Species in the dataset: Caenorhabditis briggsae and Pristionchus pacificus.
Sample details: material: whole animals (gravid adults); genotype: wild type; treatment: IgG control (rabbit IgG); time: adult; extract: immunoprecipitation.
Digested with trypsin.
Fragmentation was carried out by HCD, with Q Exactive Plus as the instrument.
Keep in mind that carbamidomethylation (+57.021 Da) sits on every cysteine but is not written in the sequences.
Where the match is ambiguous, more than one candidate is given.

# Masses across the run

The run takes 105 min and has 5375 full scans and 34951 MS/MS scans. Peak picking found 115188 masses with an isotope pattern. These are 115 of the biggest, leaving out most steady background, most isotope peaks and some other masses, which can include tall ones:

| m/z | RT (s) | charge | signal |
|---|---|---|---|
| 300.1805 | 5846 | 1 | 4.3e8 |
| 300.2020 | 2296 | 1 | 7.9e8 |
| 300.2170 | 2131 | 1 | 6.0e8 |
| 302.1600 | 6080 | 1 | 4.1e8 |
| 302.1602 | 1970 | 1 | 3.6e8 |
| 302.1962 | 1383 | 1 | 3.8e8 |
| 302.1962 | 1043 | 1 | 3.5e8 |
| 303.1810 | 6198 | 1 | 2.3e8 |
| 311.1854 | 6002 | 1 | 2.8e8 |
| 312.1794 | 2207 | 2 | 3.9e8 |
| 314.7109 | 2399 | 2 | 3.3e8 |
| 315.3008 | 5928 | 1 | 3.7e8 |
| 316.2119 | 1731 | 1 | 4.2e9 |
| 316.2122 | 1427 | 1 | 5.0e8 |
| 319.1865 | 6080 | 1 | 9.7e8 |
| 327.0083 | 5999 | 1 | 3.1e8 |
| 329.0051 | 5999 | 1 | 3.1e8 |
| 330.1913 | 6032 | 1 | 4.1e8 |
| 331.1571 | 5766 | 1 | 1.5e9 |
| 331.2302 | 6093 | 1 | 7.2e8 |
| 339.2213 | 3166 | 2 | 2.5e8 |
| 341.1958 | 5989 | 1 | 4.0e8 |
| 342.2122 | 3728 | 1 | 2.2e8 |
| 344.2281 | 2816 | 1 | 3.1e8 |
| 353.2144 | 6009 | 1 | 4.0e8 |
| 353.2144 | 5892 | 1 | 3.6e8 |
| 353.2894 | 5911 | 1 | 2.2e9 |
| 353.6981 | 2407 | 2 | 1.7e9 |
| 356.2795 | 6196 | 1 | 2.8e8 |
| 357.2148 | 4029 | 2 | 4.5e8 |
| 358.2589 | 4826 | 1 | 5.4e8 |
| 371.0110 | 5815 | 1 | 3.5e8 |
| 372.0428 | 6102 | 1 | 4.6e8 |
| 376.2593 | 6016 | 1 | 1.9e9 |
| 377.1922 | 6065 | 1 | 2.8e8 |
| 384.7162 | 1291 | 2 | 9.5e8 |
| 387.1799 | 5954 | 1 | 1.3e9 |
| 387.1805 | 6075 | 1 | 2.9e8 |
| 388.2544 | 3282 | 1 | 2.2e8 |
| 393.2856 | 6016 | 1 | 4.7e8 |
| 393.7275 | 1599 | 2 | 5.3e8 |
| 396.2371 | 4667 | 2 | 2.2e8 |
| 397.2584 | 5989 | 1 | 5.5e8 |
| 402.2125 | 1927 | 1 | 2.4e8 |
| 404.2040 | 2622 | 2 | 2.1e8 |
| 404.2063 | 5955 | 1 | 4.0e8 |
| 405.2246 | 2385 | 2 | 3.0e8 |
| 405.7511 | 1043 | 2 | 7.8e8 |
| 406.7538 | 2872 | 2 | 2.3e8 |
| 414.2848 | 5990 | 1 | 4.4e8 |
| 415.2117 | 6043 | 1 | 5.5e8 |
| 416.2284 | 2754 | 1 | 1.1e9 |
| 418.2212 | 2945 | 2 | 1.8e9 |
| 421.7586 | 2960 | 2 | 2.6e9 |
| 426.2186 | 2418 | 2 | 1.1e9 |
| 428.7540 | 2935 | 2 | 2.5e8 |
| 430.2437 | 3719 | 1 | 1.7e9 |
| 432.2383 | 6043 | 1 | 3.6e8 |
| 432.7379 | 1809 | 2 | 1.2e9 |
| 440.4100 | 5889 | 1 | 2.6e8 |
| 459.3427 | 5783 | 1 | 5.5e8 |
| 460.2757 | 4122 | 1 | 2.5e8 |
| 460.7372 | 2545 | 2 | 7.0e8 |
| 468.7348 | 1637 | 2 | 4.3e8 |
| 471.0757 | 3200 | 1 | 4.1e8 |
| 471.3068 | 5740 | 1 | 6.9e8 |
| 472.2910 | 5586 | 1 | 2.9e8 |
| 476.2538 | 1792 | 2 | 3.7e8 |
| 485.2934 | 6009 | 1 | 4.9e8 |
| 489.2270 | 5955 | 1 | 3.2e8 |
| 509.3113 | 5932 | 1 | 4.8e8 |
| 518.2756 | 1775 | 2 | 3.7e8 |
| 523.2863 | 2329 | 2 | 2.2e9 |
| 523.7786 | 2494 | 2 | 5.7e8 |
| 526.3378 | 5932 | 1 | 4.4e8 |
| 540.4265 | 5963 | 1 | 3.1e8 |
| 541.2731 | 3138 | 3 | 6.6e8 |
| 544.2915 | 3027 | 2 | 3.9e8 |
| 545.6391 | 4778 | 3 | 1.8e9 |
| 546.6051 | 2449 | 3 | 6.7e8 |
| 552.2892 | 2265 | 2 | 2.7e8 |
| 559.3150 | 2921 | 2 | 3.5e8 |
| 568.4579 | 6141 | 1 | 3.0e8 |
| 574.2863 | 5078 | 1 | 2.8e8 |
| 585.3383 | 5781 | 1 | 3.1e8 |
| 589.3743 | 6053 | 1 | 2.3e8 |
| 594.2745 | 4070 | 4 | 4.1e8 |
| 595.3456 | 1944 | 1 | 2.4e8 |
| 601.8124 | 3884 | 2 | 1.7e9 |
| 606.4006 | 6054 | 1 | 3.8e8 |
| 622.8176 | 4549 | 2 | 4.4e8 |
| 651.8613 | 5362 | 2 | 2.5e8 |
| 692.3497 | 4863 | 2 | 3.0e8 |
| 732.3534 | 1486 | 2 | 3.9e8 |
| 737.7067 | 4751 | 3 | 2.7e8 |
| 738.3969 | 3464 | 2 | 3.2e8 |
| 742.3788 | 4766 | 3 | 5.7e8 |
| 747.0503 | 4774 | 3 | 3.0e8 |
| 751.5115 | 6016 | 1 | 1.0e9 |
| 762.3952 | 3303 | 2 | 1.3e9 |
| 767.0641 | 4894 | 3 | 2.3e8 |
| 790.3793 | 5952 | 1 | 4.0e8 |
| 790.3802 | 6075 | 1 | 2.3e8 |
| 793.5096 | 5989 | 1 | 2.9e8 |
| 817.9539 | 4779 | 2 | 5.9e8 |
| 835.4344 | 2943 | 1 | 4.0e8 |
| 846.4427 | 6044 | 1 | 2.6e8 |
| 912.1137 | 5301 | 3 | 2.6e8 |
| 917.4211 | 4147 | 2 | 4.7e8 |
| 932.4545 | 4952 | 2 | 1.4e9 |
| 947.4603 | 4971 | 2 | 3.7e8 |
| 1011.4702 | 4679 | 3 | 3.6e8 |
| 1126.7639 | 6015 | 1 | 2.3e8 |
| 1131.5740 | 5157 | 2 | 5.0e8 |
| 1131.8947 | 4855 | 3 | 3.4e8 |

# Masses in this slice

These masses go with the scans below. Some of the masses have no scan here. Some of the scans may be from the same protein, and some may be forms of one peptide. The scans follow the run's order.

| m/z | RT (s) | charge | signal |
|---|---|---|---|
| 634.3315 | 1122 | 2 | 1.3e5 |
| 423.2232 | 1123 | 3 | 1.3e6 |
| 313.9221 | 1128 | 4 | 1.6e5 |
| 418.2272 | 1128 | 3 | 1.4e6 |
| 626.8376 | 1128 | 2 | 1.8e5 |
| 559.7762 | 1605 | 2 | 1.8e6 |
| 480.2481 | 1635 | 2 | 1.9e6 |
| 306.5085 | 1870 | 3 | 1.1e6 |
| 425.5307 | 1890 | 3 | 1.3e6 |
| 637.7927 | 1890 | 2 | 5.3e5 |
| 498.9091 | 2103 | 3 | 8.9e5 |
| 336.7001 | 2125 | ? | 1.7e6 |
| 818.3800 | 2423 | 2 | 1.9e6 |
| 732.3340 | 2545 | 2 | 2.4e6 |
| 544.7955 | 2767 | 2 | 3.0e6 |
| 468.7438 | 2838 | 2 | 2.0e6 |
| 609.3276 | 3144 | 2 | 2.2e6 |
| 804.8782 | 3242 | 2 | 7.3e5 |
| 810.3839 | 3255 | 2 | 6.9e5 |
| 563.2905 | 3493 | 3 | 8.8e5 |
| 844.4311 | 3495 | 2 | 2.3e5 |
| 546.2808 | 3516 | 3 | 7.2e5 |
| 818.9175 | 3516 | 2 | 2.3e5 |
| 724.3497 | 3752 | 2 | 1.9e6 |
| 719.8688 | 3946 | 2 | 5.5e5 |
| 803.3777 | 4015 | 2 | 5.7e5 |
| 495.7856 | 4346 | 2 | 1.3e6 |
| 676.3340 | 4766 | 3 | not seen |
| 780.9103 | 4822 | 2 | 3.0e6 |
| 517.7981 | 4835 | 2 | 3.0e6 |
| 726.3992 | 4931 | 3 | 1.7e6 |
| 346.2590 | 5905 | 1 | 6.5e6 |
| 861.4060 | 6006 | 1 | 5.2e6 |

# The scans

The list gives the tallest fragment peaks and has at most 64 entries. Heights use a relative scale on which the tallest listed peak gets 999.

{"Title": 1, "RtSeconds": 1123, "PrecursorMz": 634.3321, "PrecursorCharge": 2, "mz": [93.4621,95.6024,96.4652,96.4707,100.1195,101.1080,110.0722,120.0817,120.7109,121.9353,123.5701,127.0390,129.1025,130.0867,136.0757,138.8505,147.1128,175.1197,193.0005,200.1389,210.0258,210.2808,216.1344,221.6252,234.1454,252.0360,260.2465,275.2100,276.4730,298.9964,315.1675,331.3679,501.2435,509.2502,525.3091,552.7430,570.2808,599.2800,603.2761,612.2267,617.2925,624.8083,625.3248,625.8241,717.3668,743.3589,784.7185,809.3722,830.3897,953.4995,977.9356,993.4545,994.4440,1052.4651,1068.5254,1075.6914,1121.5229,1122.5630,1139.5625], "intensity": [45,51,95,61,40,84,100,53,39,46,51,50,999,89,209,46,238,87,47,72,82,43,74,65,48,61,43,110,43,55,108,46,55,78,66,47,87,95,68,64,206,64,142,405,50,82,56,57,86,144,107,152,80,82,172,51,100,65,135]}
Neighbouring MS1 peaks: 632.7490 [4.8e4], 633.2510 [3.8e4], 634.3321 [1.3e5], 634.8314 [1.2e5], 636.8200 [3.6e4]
Potential peptides:
#1 KADGEIESYKK	99%
Protein: Myosin-3 (WBGene00094650, A0A2A6C1A8, Pristionchus pacificus)
Annotated peaks:
147.11 → y1
275.21 → y2
525.31 → y4
953.50 → y8
1068.53 → y9
1139.56 → y10
570.28 → y10++
200.14 → b2
315.17 → b3
743.36 → b7
830.39 → b8
993.45 → b9
129.10 → y1-H2O
130.09 → y1-NH3
101.11 → a1
625.32 → p-H2O++
625.82 → p-NH3++
136.08 → immonium Y

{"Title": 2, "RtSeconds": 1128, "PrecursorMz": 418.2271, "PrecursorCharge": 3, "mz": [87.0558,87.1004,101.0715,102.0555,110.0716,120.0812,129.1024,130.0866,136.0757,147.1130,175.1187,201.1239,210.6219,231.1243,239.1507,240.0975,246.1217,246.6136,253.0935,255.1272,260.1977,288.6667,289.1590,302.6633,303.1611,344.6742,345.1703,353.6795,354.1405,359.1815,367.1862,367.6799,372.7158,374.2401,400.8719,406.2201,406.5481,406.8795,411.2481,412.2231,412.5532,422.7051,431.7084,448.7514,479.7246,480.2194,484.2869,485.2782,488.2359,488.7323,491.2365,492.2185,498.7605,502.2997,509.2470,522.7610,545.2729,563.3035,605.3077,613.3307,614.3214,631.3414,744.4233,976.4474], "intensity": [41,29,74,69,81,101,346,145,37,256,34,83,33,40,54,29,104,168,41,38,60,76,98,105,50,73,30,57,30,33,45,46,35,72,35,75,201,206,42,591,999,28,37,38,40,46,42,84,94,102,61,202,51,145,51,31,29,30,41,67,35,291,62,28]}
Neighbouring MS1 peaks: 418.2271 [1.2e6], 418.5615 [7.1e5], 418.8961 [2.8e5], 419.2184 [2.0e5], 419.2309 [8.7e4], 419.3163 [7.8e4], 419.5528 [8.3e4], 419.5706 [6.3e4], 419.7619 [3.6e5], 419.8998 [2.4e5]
Potential peptides:
#1 QKHDIEQNLK	99%
Protein: Myosin-3 (WBGene00094650, A0A2A6C1A8, Pristionchus pacificus)
Annotated peaks:
147.11 → y1
260.20 → y2
374.24 → y3
502.30 → y4
631.34 → y5
744.42 → y6
372.72 → y6++
498.76 → y8++
509.25 → b4
255.13 → b4++
129.10 → y1-H2O
130.09 → y1-NH3
484.29 → y4-H2O
613.33 → y5-H2O
239.15 → b2-H2O
491.24 → b4-H2O
492.22 → b4-NH3
246.12 → b4-H2O++
246.61 → b4-NH3++
605.31 → b5-NH3
302.66 → b5-H2O++
367.19 → b6-H2O++
367.68 → b6-NH3++
431.71 → b7-NH3++
976.45 → b8-NH3
488.24 → b8-H2O++
488.73 → b8-NH3++
545.27 → b9-NH3++
101.07 → a1
412.22 → p-H2O+++
412.55 → p-NH3+++
253.09 → internal HD
87.06 → immonium N
102.06 → immonium E
110.07 → immonium H

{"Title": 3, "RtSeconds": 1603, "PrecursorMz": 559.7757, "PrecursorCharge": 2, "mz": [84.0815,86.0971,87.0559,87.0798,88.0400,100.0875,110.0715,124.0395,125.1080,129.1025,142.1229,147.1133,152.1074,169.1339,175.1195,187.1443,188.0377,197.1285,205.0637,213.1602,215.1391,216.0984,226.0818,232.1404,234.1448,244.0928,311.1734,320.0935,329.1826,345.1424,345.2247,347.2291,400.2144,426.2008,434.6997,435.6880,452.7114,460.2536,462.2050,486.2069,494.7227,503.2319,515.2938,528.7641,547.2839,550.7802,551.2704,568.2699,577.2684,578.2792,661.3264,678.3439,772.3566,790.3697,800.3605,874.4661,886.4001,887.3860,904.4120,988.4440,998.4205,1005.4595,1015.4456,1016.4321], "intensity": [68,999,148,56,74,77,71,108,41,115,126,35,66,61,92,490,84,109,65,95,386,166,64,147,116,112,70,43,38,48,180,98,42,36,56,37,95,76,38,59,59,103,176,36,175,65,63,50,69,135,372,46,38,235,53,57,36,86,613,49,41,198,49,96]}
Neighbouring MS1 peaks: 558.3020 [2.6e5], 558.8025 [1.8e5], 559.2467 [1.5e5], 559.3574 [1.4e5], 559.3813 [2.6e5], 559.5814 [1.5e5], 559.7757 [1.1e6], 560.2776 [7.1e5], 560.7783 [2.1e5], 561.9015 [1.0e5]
Potential peptides:
#1 LTNENSDLGR	99%
Protein: Myosin-3 (WBGene00094650, A0A2A6C1A8, Pristionchus pacificus)
Annotated peaks:
175.12 → y1
232.14 → y2
345.22 → y3
460.25 → y4
547.28 → y5
661.33 → y6
790.37 → y7
904.41 → y8
452.71 → y8++
1005.46 → y9
503.23 → y9++
215.14 → b2
329.18 → b3
772.36 → y7-H2O
886.40 → y8-H2O
887.39 → y8-NH3
494.72 → y9-NH3++
197.13 → b2-H2O
311.17 → b3-H2O
187.14 → a2
216.10 → internal TN
226.08 → internal NE-H2O
244.09 → internal NE
345.14 → internal TNE
86.10 → immonium L/I
87.06 → immonium N
88.04 → immonium D

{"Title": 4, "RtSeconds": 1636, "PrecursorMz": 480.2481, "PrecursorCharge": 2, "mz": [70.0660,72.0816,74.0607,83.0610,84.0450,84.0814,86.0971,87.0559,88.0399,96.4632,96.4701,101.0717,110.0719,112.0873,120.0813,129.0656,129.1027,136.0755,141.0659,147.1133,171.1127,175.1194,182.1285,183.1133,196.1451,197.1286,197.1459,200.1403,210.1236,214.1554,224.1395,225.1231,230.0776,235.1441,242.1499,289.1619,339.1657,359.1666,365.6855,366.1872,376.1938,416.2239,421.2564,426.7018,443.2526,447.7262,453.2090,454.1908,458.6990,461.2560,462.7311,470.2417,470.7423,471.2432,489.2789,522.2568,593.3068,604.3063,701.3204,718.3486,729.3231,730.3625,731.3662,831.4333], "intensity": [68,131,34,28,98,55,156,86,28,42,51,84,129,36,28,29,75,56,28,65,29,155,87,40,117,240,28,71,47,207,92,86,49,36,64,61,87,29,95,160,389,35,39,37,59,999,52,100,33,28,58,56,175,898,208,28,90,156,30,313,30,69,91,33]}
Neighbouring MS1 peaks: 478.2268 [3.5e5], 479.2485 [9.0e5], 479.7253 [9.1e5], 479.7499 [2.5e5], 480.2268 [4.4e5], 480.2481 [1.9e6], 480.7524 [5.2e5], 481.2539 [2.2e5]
Potential peptides:
#1 QLNDISNR	99%
Protein: Myosin-3 (WBGene00094650, A0A2A6C1A8, Pristionchus pacificus)
Annotated peaks:
175.12 → y1
289.16 → y2
376.19 → y3
489.28 → y4
604.31 → y5
718.35 → y6
831.43 → y7
416.22 → y7++
242.15 → b2
359.17 → y3-NH3
701.32 → y6-NH3
224.14 → b2-H2O
225.12 → b2-NH3
339.17 → b3-NH3
453.21 → b4-H2O
454.19 → b4-NH3
101.07 → a1
214.16 → a2
471.24 → p-H2O++
230.08 → internal ND
84.05 → immonium Q-NH3
86.10 → immonium L/I
87.06 → immonium N
88.04 → immonium D
112.09 → immonium R-NH3

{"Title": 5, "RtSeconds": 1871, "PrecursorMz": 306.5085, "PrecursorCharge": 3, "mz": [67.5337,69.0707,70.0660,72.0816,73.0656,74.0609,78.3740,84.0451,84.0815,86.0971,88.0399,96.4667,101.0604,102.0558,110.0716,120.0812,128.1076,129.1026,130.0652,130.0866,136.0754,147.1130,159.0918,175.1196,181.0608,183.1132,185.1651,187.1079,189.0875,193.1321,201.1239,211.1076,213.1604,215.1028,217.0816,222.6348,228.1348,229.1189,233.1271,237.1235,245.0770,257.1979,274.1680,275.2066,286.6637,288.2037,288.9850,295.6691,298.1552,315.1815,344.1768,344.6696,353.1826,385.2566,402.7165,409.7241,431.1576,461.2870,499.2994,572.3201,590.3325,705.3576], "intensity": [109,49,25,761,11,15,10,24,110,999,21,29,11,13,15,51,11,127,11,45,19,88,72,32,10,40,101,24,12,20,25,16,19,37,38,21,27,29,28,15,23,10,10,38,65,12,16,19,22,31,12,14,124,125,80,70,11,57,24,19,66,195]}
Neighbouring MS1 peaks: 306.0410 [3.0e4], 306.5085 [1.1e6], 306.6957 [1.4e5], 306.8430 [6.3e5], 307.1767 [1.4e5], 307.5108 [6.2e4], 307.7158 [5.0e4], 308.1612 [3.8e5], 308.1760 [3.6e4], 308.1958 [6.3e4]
Potential peptides:
#1 VIDEWKK	45%
#2 IVDEWKK	45%
Different peptides fit this precursor.
Annotated peaks for the leading candidate:
147.11 → y1
74.06 → y1++
275.21 → y2
461.29 → y3
590.33 → y4
295.67 → y4++
705.36 → y5
353.18 → y5++
409.72 → y6++
213.16 → b2
129.10 → y1-H2O
130.09 → y1-NH3
257.20 → y2-H2O
222.63 → y3-NH3++
572.32 → y4-H2O
286.66 → y4-H2O++
344.18 → y5-H2O++
344.67 → y5-NH3++
185.17 → a2
201.12 → internal ID-CO
217.08 → internal DE-CO
229.12 → internal ID
245.08 → internal DE
315.18 → internal WK
431.16 → internal DEW
72.08 → immonium V
84.05 → immonium E-H2O
84.08 → immonium K-NH3
86.10 → immonium L/I
88.04 → immonium D
102.06 → immonium E
159.09 → immonium W

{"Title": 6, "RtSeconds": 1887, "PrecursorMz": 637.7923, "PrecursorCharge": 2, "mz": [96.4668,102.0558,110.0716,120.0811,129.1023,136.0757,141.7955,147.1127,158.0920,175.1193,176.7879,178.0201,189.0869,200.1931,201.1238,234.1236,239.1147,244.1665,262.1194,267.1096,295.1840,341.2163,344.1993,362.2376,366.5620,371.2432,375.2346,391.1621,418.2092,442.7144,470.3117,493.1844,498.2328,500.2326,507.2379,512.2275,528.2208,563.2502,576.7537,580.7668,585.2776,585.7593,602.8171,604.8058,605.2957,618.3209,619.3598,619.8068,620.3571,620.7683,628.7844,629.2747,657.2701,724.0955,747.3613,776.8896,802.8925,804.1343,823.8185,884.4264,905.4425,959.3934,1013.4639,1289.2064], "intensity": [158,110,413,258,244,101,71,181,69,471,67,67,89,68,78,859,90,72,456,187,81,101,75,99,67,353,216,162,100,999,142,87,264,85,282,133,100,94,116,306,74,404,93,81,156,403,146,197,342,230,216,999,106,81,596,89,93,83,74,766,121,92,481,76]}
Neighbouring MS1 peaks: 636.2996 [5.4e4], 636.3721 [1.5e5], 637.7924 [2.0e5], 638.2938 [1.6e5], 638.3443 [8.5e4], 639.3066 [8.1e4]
Potential peptides:
#1 NFEHENESLR	99%
Protein: Myosin-3 (WBGene00094650, A0A2A6C1A8, Pristionchus pacificus)
Annotated peaks:
175.12 → y1
375.23 → y3
618.32 → y5
747.36 → y6
884.43 → y7
442.71 → y7++
1013.46 → y8
507.24 → y8++
580.77 → y9++
262.12 → b2
391.16 → b3
528.22 → b4
657.27 → b5
158.09 → y1-NH3
498.23 → y8-H2O++
234.12 → a2
628.78 → p-H2O++
629.27 → p-NH3++
201.12 → internal SL
239.11 → internal EH-CO
267.11 → internal EH
102.06 → immonium E
110.07 → immonium H
120.08 → immonium F

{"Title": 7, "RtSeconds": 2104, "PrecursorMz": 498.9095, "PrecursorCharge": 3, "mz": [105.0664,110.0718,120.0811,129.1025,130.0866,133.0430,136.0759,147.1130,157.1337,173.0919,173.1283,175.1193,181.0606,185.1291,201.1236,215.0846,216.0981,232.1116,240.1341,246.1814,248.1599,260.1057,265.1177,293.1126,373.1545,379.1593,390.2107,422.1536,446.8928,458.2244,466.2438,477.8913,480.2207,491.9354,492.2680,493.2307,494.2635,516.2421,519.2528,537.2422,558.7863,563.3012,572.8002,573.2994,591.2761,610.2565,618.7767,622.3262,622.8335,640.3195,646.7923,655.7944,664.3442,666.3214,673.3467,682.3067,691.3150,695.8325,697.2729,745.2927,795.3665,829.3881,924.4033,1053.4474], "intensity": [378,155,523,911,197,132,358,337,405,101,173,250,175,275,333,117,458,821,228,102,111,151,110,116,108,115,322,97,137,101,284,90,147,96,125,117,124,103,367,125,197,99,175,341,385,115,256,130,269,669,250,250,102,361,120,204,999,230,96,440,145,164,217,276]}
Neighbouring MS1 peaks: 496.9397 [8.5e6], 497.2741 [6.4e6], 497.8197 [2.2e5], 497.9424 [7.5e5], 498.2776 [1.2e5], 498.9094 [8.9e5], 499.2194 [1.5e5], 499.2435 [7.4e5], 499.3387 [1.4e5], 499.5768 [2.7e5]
Potential peptides:
#1 IAEKEEEFENTR	80%
#2 LAEKEEEFENTR	20%
I/L variants: identical fragment masses.
Protein: Myosin-3 (WBGene00094650, A0A2A6C1A8, Pristionchus pacificus)
Annotated peaks for the leading candidate:
175.12 → y1
390.21 → y3
519.25 → y4
666.32 → y5
795.37 → y6
924.40 → y7
1053.45 → y8
591.28 → y9++
655.79 → y10++
691.32 → y11++
185.13 → b2
829.39 → b7
646.79 → y10-H2O++
682.31 → y11-H2O++
480.22 → b8-NH3++
157.13 → a2
493.23 → p-NH3+++
458.22 → internal AEKE
120.08 → immonium F

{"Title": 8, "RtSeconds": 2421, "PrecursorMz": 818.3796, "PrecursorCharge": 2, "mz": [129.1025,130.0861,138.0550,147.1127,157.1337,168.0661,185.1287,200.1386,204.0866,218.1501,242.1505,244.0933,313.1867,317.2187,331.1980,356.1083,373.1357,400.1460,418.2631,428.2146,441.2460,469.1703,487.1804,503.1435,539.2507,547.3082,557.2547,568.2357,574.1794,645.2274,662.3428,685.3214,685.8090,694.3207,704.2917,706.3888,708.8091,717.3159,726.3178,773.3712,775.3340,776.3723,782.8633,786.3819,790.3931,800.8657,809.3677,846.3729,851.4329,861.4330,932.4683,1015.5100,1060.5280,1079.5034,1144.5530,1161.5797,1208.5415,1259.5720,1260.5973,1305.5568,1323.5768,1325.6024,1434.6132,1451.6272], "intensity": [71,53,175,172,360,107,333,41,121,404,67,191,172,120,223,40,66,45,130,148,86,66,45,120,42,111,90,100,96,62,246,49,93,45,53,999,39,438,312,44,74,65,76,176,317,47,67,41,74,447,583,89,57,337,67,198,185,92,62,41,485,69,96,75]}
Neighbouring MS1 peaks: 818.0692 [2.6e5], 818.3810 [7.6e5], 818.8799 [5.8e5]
Potential peptides:
#1 ALQDEM[Oxidation]AAQDETVAK	99%
Protein: Myosin-3 (WBGene00094650, A0A2A6C1A8, Pristionchus pacificus)
Annotated peaks:
147.11 → y1
218.15 → y2
317.22 → y3
418.26 → y4
547.31 → y5
662.34 → y6
790.39 → y7
861.43 → y8
932.47 → y9
1079.50 → y10
1208.54 → y11
1323.58 → y12
1451.63 → y13
726.32 → y13++
782.86 → y14++
185.13 → b2
313.19 → b3
428.21 → b4
557.25 → b5
704.29 → b6
775.33 → b7
846.37 → b8
129.10 → y1-H2O
130.09 → y1-NH3
200.14 → y2-H2O
773.37 → y7-NH3
1015.51 → y10-CH4SO
1144.55 → y11-CH4SO
1259.57 → y12-CH4SO
1305.56 → y12-H2O
1434.61 → y13-NH3
694.32 → y13-CH4SO++
717.32 → y13-H2O++
539.25 → b5-H2O
157.13 → a2
786.38 → p-CH4SO++
809.37 → p-H2O++
242.15 → internal LQ
244.09 → internal QD
373.14 → internal QDE

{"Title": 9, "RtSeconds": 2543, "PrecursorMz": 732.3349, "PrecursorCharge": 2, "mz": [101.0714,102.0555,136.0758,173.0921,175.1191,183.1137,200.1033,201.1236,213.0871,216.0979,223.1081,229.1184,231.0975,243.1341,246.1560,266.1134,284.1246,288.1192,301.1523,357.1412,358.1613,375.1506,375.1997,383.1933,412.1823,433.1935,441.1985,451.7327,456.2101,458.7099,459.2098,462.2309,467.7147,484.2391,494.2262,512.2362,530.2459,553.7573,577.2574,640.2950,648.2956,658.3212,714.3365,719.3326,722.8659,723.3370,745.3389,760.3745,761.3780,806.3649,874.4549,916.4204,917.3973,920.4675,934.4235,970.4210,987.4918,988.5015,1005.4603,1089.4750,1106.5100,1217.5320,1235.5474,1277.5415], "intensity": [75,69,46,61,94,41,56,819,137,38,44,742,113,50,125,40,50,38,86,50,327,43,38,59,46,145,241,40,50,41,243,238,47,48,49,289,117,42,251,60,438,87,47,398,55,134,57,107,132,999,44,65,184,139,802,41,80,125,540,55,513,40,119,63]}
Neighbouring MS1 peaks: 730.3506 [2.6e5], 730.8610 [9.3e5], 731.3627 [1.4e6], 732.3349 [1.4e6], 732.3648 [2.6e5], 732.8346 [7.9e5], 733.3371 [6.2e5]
Potential peptides:
#1 DLETAQSAADSEAR	99%
Protein: Myosin-3 (WBGene00094650, A0A2A6C1A8, Pristionchus pacificus)
Annotated peaks:
175.12 → y1
246.16 → y2
375.20 → y3
462.23 → y4
577.26 → y5
648.30 → y6
719.33 → y7
806.36 → y8
934.42 → y9
467.71 → y9++
1005.46 → y10
1106.51 → y11
553.76 → y11++
1235.55 → y12
229.12 → b2
358.16 → b3
459.21 → b4
530.25 → b5
745.34 → b7
1089.48 → b11
916.42 → y9-H2O
917.40 → y9-NH3
458.71 → y9-H2O++
494.23 → y10-H2O++
1217.53 → y12-H2O
441.20 → b4-H2O
512.24 → b5-H2O
640.30 → b6-H2O
201.12 → a2
173.09 → internal TA
200.10 → internal AQ
213.09 → internal ET-H2O
216.10 → internal QS
231.10 → internal ET
243.13 → internal LE
288.12 → internal SEA
301.15 → internal TAQ
101.07 → immonium Q
102.06 → immonium E

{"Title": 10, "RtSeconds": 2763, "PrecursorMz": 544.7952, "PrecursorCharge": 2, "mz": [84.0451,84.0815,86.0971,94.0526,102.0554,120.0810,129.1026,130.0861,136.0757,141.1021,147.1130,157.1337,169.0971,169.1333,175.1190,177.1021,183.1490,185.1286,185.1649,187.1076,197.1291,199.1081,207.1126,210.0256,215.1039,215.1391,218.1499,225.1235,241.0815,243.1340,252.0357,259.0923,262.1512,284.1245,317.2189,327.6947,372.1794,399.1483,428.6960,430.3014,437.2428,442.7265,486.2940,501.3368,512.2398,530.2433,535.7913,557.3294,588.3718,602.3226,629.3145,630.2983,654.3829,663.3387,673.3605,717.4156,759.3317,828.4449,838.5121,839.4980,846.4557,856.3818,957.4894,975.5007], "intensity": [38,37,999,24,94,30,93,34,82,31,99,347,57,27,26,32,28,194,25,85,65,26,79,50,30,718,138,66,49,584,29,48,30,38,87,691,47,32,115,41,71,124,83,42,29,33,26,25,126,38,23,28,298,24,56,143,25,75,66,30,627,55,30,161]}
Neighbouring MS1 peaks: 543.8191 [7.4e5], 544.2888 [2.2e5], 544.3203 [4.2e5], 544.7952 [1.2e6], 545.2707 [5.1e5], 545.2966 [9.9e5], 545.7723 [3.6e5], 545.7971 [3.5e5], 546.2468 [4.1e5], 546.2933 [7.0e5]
Potential peptides:
#1 LEEESALVAK	99%
Protein: Myosin-3 (WBGene00094650, A0A2A6C1A8, Pristionchus pacificus)
Annotated peaks:
147.11 → y1
218.15 → y2
317.22 → y3
430.30 → y4
501.34 → y5
588.37 → y6
717.42 → y7
846.46 → y8
975.50 → y9
243.13 → b2
372.18 → b3
129.10 → y1-H2O
130.09 → y1-NH3
828.44 → y8-H2O
957.49 → y9-H2O
225.12 → b2-H2O
215.14 → a2
535.79 → p-H2O++
157.13 → internal AL-CO
185.13 → internal AL
241.08 → internal EE-H2O
259.09 → internal EE
84.05 → immonium E-H2O
84.08 → immonium K-NH3
86.10 → immonium L/I
102.06 → immonium E

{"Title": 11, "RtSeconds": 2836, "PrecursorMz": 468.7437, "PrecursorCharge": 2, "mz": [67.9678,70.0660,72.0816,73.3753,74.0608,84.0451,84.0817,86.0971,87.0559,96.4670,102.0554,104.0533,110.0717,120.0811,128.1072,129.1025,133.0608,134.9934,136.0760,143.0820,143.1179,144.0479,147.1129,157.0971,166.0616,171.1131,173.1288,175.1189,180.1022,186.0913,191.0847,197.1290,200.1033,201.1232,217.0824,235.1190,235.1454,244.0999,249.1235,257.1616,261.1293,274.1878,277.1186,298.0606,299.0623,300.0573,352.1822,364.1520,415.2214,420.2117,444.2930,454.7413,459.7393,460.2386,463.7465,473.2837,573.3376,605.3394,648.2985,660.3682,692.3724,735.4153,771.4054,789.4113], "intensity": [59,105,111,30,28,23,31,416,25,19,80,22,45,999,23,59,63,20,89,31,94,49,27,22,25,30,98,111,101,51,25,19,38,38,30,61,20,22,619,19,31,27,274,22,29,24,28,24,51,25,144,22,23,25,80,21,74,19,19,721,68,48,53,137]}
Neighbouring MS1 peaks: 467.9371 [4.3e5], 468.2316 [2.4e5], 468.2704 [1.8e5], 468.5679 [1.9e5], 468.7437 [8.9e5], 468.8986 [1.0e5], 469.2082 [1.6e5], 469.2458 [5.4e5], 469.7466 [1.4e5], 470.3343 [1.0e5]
Potential peptides:
#1 FESEGLVR	99%
Protein: Myosin-3 (WBGene00094650, A0A2A6C1A8, Pristionchus pacificus)
Annotated peaks:
175.12 → y1
274.19 → y2
444.29 → y4
573.34 → y5
660.37 → y6
789.41 → y7
277.12 → b2
364.15 → b3
257.16 → y2-NH3
771.41 → y7-H2O
249.12 → a2
459.74 → p-H2O++
143.12 → internal GL-CO
171.11 → internal GL
217.08 → internal ES
72.08 → immonium V
84.05 → immonium E-H2O
86.10 → immonium L/I
102.06 → immonium E
120.08 → immonium F
460.24 → p-H2O++ 13C

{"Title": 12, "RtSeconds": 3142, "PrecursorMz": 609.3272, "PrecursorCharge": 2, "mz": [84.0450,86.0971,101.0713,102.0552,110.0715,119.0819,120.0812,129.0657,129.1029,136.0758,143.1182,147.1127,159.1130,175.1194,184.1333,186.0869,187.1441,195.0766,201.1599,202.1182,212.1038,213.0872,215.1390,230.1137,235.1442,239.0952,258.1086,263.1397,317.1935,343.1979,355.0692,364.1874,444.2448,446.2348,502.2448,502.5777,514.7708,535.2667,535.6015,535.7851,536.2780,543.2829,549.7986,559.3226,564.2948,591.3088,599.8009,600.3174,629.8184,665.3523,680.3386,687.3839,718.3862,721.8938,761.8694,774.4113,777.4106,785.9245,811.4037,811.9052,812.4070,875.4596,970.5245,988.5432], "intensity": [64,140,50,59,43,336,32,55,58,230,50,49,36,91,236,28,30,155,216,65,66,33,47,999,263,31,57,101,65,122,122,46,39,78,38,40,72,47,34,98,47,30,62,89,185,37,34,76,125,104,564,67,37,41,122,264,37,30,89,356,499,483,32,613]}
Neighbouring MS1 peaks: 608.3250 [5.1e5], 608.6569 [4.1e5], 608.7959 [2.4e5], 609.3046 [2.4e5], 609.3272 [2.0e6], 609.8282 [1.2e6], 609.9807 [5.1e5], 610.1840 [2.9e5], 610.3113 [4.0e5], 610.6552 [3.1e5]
Potential peptides:
#1 TQLTSQLEAAR	99%
Protein: Myosin-3 (WBGene00094650, A0A2A6C1A8, Pristionchus pacificus)
Annotated peaks:
175.12 → y1
317.19 → y3
446.23 → y4
559.32 → y5
687.38 → y6
774.41 → y7
875.46 → y8
988.54 → y9
230.11 → b2
343.20 → b3
444.24 → b4
970.52 → y9-H2O
549.80 → y10-H2O++
212.10 → b2-H2O
213.09 → b2-NH3
202.12 → a2
600.32 → p-H2O++
187.14 → internal LT-CO
215.14 → internal LT
84.05 → immonium E-H2O
86.10 → immonium L/I
101.07 → immonium Q
102.06 → immonium E

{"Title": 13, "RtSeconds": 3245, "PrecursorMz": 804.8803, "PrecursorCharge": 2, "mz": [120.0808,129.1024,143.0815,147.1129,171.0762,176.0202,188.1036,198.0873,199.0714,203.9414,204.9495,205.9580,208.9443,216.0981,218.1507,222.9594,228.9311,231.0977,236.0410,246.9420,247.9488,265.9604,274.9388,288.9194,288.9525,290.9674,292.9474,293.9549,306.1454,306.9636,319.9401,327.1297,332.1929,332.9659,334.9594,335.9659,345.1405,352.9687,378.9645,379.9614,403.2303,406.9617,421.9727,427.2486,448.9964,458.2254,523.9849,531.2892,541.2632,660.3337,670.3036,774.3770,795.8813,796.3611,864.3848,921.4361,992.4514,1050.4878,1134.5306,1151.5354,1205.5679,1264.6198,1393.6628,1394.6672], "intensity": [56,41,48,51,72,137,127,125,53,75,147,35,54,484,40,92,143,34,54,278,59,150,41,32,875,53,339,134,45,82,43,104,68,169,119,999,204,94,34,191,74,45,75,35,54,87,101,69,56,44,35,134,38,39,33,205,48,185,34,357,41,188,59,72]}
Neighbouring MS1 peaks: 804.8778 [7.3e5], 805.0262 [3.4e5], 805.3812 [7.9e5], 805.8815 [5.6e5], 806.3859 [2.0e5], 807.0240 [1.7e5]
Potential peptides:
#1 NTELTEFNEQANAK	99%
Protein: Myosin-3 (WBGene00094650, A0A2A6C1A8, Pristionchus pacificus)
Annotated peaks:
147.11 → y1
218.15 → y2
332.19 → y3
403.23 → y4
531.29 → y5
660.33 → y6
774.38 → y7
921.44 → y8
1050.49 → y9
1151.54 → y10
1264.62 → y11
1393.66 → y12
216.10 → b2
345.14 → b3
458.23 → b4
129.10 → y1-H2O
198.09 → b2-H2O
199.07 → b2-NH3
327.13 → b3-H2O
541.26 → b5-H2O
670.30 → b6-H2O
188.10 → a2
795.88 → p-H2O++
796.36 → p-NH3++
120.08 → immonium F
1394.67 → y12 13C

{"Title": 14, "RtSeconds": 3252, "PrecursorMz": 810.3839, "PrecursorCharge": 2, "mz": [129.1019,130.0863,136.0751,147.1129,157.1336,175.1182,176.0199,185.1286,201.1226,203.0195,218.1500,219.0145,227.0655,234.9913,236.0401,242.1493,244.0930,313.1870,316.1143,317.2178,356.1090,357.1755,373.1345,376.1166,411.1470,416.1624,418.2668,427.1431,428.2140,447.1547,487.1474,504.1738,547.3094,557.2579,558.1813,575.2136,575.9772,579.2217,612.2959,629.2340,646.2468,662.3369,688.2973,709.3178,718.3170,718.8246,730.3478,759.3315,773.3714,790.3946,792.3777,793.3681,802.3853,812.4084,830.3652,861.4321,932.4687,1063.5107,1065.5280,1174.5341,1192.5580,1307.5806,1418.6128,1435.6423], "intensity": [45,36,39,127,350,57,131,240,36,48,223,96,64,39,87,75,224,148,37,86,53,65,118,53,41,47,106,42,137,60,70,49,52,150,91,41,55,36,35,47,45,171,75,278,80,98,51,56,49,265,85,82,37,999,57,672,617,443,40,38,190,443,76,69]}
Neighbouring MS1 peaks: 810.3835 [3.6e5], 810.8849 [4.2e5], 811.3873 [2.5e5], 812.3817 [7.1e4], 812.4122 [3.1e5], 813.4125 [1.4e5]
Relative to scan 8, the neutral mass is about 15.99 Da lighter. The peaks in common include scan 8's y2, y3, y4, y5, y6, y7, y8 and y9. Moved by the same mass: scan 8's b6 to 688.30, b7 to 759.33, b8 to 830.37, y10 to 1063.51, y11 to 1192.56.
Potential peptides:
#1 ALQDEMAAQDETVAK	99%
Protein: Myosin-3 (WBGene00094650, A0A2A6C1A8, Pristionchus pacificus)
Annotated peaks:
147.11 → y1
218.15 → y2
317.22 → y3
418.27 → y4
547.31 → y5
662.34 → y6
790.39 → y7
861.43 → y8
932.47 → y9
1063.51 → y10
1192.56 → y11
1307.58 → y12
1435.64 → y13
718.32 → y13++
185.13 → b2
313.19 → b3
428.21 → b4
557.26 → b5
688.30 → b6
759.33 → b7
830.37 → b8
129.10 → y1-H2O
130.09 → y1-NH3
201.12 → y2-NH3
773.37 → y7-NH3
1174.53 → y11-H2O
1418.61 → y13-NH3
709.32 → y13-H2O++
157.13 → a2
242.15 → internal LQ
244.09 → internal QD
357.18 → internal LQD
373.13 → internal QDE
376.12 → internal DEM
447.15 → internal DEMA
504.17 → internal QDEM
718.82 → y13++ 13C

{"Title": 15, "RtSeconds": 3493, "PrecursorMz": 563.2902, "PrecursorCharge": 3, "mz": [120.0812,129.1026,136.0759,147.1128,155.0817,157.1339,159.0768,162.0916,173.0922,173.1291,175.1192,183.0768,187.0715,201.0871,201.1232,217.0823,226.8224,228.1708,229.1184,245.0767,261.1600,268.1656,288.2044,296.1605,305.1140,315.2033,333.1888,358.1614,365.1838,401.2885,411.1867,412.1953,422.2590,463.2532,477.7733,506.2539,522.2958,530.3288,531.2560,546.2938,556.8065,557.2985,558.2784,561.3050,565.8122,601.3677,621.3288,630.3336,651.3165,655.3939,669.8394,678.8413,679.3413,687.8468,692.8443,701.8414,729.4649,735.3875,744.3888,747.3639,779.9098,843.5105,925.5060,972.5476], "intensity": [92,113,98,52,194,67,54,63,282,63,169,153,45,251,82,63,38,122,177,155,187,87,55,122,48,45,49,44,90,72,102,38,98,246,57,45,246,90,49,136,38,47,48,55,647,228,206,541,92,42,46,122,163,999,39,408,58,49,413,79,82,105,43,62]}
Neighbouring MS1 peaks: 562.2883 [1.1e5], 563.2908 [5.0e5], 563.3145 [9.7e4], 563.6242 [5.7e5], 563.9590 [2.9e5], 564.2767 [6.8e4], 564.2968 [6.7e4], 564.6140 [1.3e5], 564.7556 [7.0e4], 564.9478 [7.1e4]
Potential peptides:
#1 EALDESAENKAELLR	99%
Protein: Myosin-3 (WBGene00094650, A0A2A6C1A8, Pristionchus pacificus)
Annotated peaks:
175.12 → y1
288.20 → y2
401.29 → y3
530.33 → y4
601.37 → y5
729.46 → y6
843.51 → y7
422.26 → y7++
972.55 → y8
522.30 → y9++
565.81 → y10++
630.33 → y11++
687.85 → y12++
744.39 → y13++
779.91 → y14++
201.09 → b2
477.77 → y8-H2O++
556.81 → y10-H2O++
557.30 → y10-NH3++
621.33 → y11-H2O++
678.84 → y12-H2O++
735.39 → y13-H2O++
183.08 → b2-H2O
296.16 → b3-H2O
411.19 → b4-H2O
173.09 → a2
159.08 → internal SA
201.12 → internal LD-CO
217.08 → internal ES
229.12 → internal LD
245.08 → internal DE
358.16 → internal LDE
679.34 → y12-H2O++ 13C

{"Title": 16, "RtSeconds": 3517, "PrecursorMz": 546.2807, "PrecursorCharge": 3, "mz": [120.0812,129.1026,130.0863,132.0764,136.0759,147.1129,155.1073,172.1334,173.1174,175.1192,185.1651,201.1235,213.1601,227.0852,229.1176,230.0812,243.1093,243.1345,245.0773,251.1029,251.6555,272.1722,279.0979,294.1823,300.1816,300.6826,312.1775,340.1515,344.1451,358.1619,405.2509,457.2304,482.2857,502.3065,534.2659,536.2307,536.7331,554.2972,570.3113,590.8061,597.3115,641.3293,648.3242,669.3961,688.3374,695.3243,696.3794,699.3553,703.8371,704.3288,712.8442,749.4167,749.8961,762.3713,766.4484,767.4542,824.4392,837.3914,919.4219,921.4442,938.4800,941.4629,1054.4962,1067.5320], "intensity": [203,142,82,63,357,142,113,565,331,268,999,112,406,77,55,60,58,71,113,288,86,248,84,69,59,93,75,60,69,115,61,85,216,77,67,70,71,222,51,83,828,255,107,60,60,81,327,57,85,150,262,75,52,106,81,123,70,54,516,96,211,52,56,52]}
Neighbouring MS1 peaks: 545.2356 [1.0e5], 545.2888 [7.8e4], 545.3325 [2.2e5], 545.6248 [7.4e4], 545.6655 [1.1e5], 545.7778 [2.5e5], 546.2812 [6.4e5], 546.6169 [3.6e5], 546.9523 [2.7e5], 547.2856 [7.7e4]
Potential peptides:
#1 IVEDLENQVN[Deamidated]GLHR	99%
Protein: Myosin-3 (WBGene00094650, A0A2A6C1A8, Pristionchus pacificus)
Annotated peaks:
175.12 → y1
312.18 → y2
482.29 → y4
597.31 → y5
696.38 → y6
824.44 → y7
938.48 → y8
1067.53 → y9
534.27 → y9++
590.81 → y10++
648.32 → y11++
712.84 → y12++
762.37 → y13++
213.16 → b2
457.23 → b4
570.31 → b5
699.36 → b6
941.46 → b8
921.44 → y8-NH3
703.84 → y12-H2O++
704.33 → y12-NH3++
185.17 → a2
201.12 → internal VE-CO
229.12 → internal VE
243.11 → internal NQ
243.13 → internal LE
245.08 → internal ED
340.15 → internal EDL-H2O
344.15 → internal VED
358.16 → internal EDL

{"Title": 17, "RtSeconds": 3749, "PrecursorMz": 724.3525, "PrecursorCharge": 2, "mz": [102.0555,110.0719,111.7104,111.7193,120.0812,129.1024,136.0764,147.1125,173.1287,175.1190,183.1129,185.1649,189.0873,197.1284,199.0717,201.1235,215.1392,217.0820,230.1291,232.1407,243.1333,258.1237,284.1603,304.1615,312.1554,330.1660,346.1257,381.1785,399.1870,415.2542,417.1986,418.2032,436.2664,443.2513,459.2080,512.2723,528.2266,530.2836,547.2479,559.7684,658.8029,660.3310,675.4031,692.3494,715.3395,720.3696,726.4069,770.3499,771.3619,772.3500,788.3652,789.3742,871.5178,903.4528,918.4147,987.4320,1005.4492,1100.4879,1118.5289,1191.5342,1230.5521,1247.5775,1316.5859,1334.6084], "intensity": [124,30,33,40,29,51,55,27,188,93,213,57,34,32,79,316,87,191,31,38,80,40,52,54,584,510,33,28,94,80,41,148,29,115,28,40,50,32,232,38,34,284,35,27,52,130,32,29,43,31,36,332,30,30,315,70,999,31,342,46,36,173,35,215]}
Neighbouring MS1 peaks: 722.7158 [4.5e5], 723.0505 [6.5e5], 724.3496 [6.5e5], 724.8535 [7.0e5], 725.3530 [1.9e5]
Potential peptides:
#1 ISELSEELENER	99%
Protein: Myosin-3 (WBGene00094650, A0A2A6C1A8, Pristionchus pacificus)
Annotated peaks:
175.12 → y1
304.16 → y2
418.20 → y3
547.25 → y4
660.33 → y5
789.37 → y6
918.41 → y7
1005.45 → y8
1118.53 → y9
559.77 → y9++
1247.58 → y10
1334.61 → y11
201.12 → b2
330.17 → b3
443.25 → b4
530.28 → b5
788.37 → b7
771.36 → y6-H2O
772.35 → y6-NH3
987.43 → y8-H2O
1230.55 → y10-NH3
1316.59 → y11-H2O
658.80 → y11-H2O++
183.11 → b2-H2O
312.16 → b3-H2O
512.27 → b5-H2O
770.35 → b7-H2O
173.13 → a2
415.25 → a4
715.34 → p-H2O++
189.09 → internal SE-CO
199.07 → internal SE-H2O
215.14 → internal EL-CO
217.08 → internal SE
243.13 → internal EL
346.13 → internal SEE
417.20 → internal SELS
459.21 → internal ELSE
102.06 → immonium E

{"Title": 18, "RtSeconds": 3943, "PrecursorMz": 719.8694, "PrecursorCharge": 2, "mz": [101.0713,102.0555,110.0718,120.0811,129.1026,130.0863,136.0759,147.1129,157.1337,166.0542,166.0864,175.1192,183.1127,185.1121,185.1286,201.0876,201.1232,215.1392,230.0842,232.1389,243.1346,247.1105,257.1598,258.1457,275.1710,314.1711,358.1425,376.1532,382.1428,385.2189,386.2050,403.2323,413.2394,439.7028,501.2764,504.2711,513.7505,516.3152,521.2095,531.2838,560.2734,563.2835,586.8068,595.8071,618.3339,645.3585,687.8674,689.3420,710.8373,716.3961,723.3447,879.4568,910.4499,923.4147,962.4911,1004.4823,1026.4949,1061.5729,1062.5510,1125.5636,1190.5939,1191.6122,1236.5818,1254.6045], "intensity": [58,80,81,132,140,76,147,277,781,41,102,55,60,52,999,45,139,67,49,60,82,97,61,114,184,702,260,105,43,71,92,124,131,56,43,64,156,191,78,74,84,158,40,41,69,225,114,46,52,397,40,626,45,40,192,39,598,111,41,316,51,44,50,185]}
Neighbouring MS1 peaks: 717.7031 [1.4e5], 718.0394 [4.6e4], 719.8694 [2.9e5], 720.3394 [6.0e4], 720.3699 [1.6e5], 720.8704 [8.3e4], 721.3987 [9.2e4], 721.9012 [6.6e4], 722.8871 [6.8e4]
Potential peptides:
#1 ALEVM[Oxidation]YAELQQK	99%
Protein: Myosin-3 (WBGene00094650, A0A2A6C1A8, Pristionchus pacificus)
Annotated peaks:
147.11 → y1
275.17 → y2
403.23 → y3
516.32 → y4
645.36 → y5
716.40 → y6
879.46 → y7
1026.49 → y8
513.75 → y8++
1125.56 → y9
563.28 → y9++
1254.60 → y10
185.13 → b2
314.17 → b3
413.24 → b4
560.27 → b5
723.34 → b6
923.41 → b8
129.10 → y1-H2O
130.09 → y1-NH3
257.16 → y2-H2O
258.15 → y2-NH3
385.22 → y3-H2O
386.21 → y3-NH3
962.49 → y8-CH4SO
531.28 → y9-CH4SO++
1236.58 → y10-H2O
157.13 → a2
687.87 → p-CH4SO++
201.09 → internal AE
215.14 → internal LE-CO
243.13 → internal LE
247.11 → internal VM[Oxidation]
358.14 → internal EVM[Oxidation]-H2O
376.15 → internal EVM[Oxidation]
382.14 → internal M[Oxidation]YA
101.07 → immonium Q
102.06 → immonium E
136.08 → immonium Y

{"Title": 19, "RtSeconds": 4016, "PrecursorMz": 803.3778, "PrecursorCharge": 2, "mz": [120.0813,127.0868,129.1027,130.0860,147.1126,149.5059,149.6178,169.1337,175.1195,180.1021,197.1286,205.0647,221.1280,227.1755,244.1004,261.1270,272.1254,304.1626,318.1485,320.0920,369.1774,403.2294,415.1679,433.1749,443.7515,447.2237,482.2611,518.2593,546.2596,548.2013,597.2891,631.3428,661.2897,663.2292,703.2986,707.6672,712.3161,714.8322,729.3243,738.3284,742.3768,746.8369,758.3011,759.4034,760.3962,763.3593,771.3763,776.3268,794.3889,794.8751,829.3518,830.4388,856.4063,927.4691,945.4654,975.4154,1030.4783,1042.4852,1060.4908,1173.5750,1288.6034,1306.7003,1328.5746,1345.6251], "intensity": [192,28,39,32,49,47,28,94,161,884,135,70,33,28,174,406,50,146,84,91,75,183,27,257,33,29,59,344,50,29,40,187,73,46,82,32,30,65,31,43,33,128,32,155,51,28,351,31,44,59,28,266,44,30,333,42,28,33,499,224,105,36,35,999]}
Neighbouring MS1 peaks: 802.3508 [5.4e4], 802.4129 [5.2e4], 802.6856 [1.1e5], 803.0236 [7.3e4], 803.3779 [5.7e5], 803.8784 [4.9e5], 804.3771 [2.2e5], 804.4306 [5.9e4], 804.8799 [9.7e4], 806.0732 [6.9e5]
Potential peptides:
#1 LM[Oxidation]GDLDDAQIDVER	99%
Protein: Myosin-3 (WBGene00094650, A0A2A6C1A8, Pristionchus pacificus)
Annotated peaks:
175.12 → y1
304.16 → y2
403.23 → y3
518.26 → y4
631.34 → y5
759.40 → y6
830.44 → y7
945.47 → y8
1060.49 → y9
1173.58 → y10
1288.60 → y11
1345.63 → y12
746.84 → y13++
261.13 → b2
318.15 → b3
433.17 → b4
546.26 → b5
661.29 → b6
975.42 → b9
742.38 → y6-NH3
1042.49 → y9-H2O
714.83 → y13-CH4SO++
738.33 → y13-NH3++
197.13 → b2-CH4SO
369.18 → b4-CH4SO
415.17 → b4-H2O
482.26 → b5-CH4SO
597.29 → b6-CH4SO
712.32 → b7-CH4SO
758.30 → b7-H2O
771.38 → p-CH4SO++
205.06 → internal M[Oxidation]G
320.09 → internal M[Oxidation]GD

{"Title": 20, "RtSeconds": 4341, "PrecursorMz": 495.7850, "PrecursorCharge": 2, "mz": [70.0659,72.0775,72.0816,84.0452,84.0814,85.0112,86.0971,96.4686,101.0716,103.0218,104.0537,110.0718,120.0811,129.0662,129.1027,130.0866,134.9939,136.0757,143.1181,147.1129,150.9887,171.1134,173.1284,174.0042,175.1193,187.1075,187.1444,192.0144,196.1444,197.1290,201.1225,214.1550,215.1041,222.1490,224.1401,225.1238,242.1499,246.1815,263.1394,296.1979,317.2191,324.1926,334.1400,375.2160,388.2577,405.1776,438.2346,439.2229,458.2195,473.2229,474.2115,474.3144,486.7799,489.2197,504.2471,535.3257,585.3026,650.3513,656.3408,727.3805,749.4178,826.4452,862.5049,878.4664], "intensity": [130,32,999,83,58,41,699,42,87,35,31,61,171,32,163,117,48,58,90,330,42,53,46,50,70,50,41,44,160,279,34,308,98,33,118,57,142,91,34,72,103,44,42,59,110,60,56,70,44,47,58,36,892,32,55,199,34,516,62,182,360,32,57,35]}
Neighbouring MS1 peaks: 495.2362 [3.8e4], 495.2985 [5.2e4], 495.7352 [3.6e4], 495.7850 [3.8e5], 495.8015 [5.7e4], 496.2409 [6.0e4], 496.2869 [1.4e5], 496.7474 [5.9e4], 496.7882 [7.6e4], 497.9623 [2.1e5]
Potential peptides:
#1 QLVDFAAVK	99%
Protein: Myosin-3 (WBGene00094650, A0A2A6C1A8, Pristionchus pacificus)
Annotated peaks:
147.11 → y1
246.18 → y2
317.22 → y3
388.26 → y4
535.33 → y5
650.35 → y6
749.42 → y7
375.22 → y7++
862.50 → y8
242.15 → b2
129.10 → y1-H2O
130.09 → y1-NH3
224.14 → b2-H2O
225.12 → b2-NH3
324.19 → b3-NH3
438.23 → b4-H2O
439.22 → b4-NH3
585.30 → b5-H2O
656.34 → b6-H2O
727.38 → b7-H2O
826.45 → b8-H2O
101.07 → a1
214.16 → a2
486.78 → p-H2O++
143.12 → internal AV-CO
171.11 → internal AV
187.11 → internal VD-CO
215.10 → internal VD
334.14 → internal DFA
405.18 → internal DFAA
72.08 → immonium V
84.05 → immonium Q-NH3
84.08 → immonium K-NH3
86.10 → immonium L/I
120.08 → immonium F

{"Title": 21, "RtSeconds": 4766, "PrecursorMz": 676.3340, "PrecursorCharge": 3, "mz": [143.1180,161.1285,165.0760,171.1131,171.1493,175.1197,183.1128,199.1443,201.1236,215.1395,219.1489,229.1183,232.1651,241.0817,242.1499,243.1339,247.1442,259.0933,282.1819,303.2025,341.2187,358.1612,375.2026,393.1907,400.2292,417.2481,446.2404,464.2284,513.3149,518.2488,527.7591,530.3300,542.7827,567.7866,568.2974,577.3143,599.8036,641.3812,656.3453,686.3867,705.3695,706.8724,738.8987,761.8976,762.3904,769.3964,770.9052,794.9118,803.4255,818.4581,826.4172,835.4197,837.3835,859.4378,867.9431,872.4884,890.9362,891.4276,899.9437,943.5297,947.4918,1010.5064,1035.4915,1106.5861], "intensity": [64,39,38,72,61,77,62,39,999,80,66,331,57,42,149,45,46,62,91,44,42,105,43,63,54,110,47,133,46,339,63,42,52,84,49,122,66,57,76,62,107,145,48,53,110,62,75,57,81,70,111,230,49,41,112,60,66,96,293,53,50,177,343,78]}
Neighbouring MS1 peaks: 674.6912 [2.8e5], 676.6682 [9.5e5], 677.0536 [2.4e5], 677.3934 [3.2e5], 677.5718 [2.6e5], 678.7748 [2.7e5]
Potential peptides:
#1 DLEEQTLNHEIQLAAM[Oxidation]R	99%
Protein: Myosin-3 (WBGene00094650, A0A2A6C1A8, Pristionchus pacificus)
Annotated peaks:
175.12 → y1
393.19 → y3
464.23 → y4
577.31 → y5
705.37 → y6
818.46 → y7
947.49 → y8
542.78 → y9++
599.80 → y10++
656.35 → y11++
706.87 → y12++
770.91 → y13++
835.42 → y14++
899.94 → y15++
229.12 → b2
358.16 → b3
400.23 → y4-CH4SO
513.31 → y5-CH4SO
738.90 → y13-CH4SO++
761.90 → y13-H2O++
762.39 → y13-NH3++
803.43 → y14-CH4SO++
826.42 → y14-H2O++
867.94 → y15-CH4SO++
890.94 → y15-H2O++
891.43 → y15-NH3++
201.12 → a2
215.14 → internal TL
241.08 → internal EE-H2O
242.15 → internal IQ
243.13 → internal LE
259.09 → internal EE

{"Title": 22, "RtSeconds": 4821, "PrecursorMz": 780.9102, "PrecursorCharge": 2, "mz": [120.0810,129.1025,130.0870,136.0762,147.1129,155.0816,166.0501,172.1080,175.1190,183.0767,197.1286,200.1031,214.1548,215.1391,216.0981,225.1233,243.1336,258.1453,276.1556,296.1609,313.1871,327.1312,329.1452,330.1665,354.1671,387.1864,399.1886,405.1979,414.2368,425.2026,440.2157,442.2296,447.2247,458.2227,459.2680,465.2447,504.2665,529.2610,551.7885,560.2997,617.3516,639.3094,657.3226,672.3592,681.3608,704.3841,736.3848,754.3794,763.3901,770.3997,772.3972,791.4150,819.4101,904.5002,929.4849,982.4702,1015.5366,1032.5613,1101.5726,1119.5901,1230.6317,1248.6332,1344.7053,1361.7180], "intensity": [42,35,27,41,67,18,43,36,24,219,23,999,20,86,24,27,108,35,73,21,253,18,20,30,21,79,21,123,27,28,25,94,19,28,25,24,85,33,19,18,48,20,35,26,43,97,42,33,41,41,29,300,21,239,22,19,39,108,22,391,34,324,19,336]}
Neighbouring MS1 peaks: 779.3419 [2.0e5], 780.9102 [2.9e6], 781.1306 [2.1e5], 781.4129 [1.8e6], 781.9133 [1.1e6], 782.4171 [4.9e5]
Potential peptides:
#1 AQLESQLSSLVEEK	99%
Protein: Myosin-3 (WBGene00094650, A0A2A6C1A8, Pristionchus pacificus)
Annotated peaks:
147.11 → y1
276.16 → y2
405.20 → y3
504.27 → y4
617.35 → y5
704.38 → y6
791.42 → y7
904.50 → y8
1032.56 → y9
1119.59 → y10
560.30 → y10++
1248.63 → y11
1361.72 → y12
681.36 → y12++
200.10 → b2
313.19 → b3
442.23 → b4
529.26 → b5
657.32 → b6
770.40 → b7
129.10 → y1-H2O
130.09 → y1-NH3
258.15 → y2-H2O
387.19 → y3-H2O
1015.54 → y9-NH3
1101.57 → y10-H2O
551.79 → y10-NH3++
1230.63 → y11-H2O
672.36 → y12-H2O++
736.38 → y13-H2O++
183.08 → b2-NH3
296.16 → b3-NH3
425.20 → b4-NH3
639.31 → b6-H2O
172.11 → a2
414.24 → a4
772.40 → p-NH3++
215.14 → internal LE-CO
216.10 → internal SQ
225.12 → internal LE-H2O
243.13 → internal LE
330.17 → internal LES
458.22 → internal QLES

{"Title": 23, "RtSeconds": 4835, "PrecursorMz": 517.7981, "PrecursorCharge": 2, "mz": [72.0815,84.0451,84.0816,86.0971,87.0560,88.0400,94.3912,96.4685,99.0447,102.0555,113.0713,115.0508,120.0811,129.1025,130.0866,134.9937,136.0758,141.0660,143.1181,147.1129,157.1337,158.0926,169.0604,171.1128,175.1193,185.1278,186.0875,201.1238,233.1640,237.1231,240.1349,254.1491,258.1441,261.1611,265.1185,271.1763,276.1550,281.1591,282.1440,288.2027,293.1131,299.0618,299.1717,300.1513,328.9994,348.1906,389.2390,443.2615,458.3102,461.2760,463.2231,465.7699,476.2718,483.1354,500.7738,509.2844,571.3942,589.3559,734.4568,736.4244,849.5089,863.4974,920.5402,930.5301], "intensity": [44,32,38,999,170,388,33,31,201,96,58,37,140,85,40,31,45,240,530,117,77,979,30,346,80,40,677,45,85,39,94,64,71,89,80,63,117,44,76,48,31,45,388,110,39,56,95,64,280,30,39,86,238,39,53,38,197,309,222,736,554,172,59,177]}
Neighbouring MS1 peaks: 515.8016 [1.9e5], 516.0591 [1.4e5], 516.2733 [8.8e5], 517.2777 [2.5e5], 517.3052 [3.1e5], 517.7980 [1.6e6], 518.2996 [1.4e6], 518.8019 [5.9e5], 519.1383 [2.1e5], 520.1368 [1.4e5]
Potential peptides:
#1 NALFLSLEK	99%
Protein: Myosin-3 (WBGene00094650, A0A2A6C1A8, Pristionchus pacificus)
Annotated peaks:
147.11 → y1
276.16 → y2
389.24 → y3
476.27 → y4
589.36 → y5
736.42 → y6
849.51 → y7
920.54 → y8
186.09 → b2
299.17 → b3
129.10 → y1-H2O
130.09 → y1-NH3
258.14 → y2-H2O
169.06 → b2-NH3
281.16 → b3-H2O
282.14 → b3-NH3
87.06 → a1
158.09 → a2
271.18 → a3
509.28 → p-NH3++
157.13 → internal AL-CO
185.13 → internal AL
201.12 → internal LS
233.16 → internal LF-CO
261.16 → internal LF
348.19 → internal FLS
461.28 → internal LFLS
84.05 → immonium E-H2O
84.08 → immonium K-NH3
86.10 → immonium L/I
102.06 → immonium E
120.08 → immonium F

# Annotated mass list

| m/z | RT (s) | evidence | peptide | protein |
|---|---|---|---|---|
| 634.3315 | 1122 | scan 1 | KADGEIESYKK | Myosin-3 (A0A2A6C1A8) |
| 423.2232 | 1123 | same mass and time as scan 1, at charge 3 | KADGEIESYKK | Myosin-3 (A0A2A6C1A8) |
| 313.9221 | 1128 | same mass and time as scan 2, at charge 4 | QKHDIEQNLK | Myosin-3 (A0A2A6C1A8) |
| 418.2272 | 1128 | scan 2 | QKHDIEQNLK | Myosin-3 (A0A2A6C1A8) |
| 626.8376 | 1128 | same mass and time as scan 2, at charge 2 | QKHDIEQNLK | Myosin-3 (A0A2A6C1A8) |
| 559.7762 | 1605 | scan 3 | LTNENSDLGR | Myosin-3 (A0A2A6C1A8) |
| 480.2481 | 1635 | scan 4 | QLNDISNR | Myosin-3 (A0A2A6C1A8) |
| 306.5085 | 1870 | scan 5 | VIDEWKK (only a guess) | - |
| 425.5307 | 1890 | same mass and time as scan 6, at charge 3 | NFEHENESLR | Myosin-3 (A0A2A6C1A8) |
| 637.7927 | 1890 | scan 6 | NFEHENESLR | Myosin-3 (A0A2A6C1A8) |
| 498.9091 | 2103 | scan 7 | IAEKEEEFENTR (I or L uncertain) | Myosin-3 (A0A2A6C1A8) |
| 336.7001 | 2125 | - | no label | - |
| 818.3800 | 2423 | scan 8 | ALQDEM[Oxidation]AAQDETVAK | Myosin-3 (A0A2A6C1A8) |
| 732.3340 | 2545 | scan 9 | DLETAQSAADSEAR | Myosin-3 (A0A2A6C1A8) |
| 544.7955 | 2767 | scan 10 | LEEESALVAK | Myosin-3 (A0A2A6C1A8) |
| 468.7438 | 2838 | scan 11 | FESEGLVR | Myosin-3 (A0A2A6C1A8) |
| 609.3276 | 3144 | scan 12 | TQLTSQLEAAR | Myosin-3 (A0A2A6C1A8) |
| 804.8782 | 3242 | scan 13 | NTELTEFNEQANAK | Myosin-3 (A0A2A6C1A8) |
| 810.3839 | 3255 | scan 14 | ALQDEMAAQDETVAK | Myosin-3 (A0A2A6C1A8) |
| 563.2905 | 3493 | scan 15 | EALDESAENKAELLR | Myosin-3 (A0A2A6C1A8) |
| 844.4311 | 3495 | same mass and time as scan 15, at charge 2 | EALDESAENKAELLR | Myosin-3 (A0A2A6C1A8) |
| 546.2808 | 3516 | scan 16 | IVEDLENQVN[Deamidated]GLHR | Myosin-3 (A0A2A6C1A8) |
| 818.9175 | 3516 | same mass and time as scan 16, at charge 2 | IVEDLENQVN[Deamidated]GLHR | Myosin-3 (A0A2A6C1A8) |
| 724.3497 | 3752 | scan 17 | ISELSEELENER | Myosin-3 (A0A2A6C1A8) |
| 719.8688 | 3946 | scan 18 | ALEVM[Oxidation]YAELQQK | Myosin-3 (A0A2A6C1A8) |
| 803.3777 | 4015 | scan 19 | LM[Oxidation]GDLDDAQIDVER | Myosin-3 (A0A2A6C1A8) |
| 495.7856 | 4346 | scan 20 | QLVDFAAVK | Myosin-3 (A0A2A6C1A8) |
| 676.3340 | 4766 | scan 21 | DLEEQTLNHEIQLAAM[Oxidation]R | Myosin-3 (A0A2A6C1A8) |
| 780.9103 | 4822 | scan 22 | AQLESQLSSLVEEK | Myosin-3 (A0A2A6C1A8) |
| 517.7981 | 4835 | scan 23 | NALFLSLEK | Myosin-3 (A0A2A6C1A8) |
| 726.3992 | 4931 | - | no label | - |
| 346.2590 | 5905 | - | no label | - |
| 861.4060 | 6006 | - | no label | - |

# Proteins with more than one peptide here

- Scans 1, 2, 3, 4, 6, 7, 8, 9, 10, 11, 12, 13, 14, 15, 16, 17, 18, 19, 20, 21, 22 and 23: 21 peptides of Myosin-3 (WBGene00094650, A0A2A6C1A8, Pristionchus pacificus). These scans cover residues 900-922, 947-954, 971-981, 1006-1020, 1101-1110, 1123-1132, 1144-1155, 1215-1231, 1265-1278, 1289-1300, 1307-1315, 1318-1341, 1344-1354, 1373-1397, 1413-1420, 1435-1448, 1459-1472 and 1580-1591 of its 1920 residues.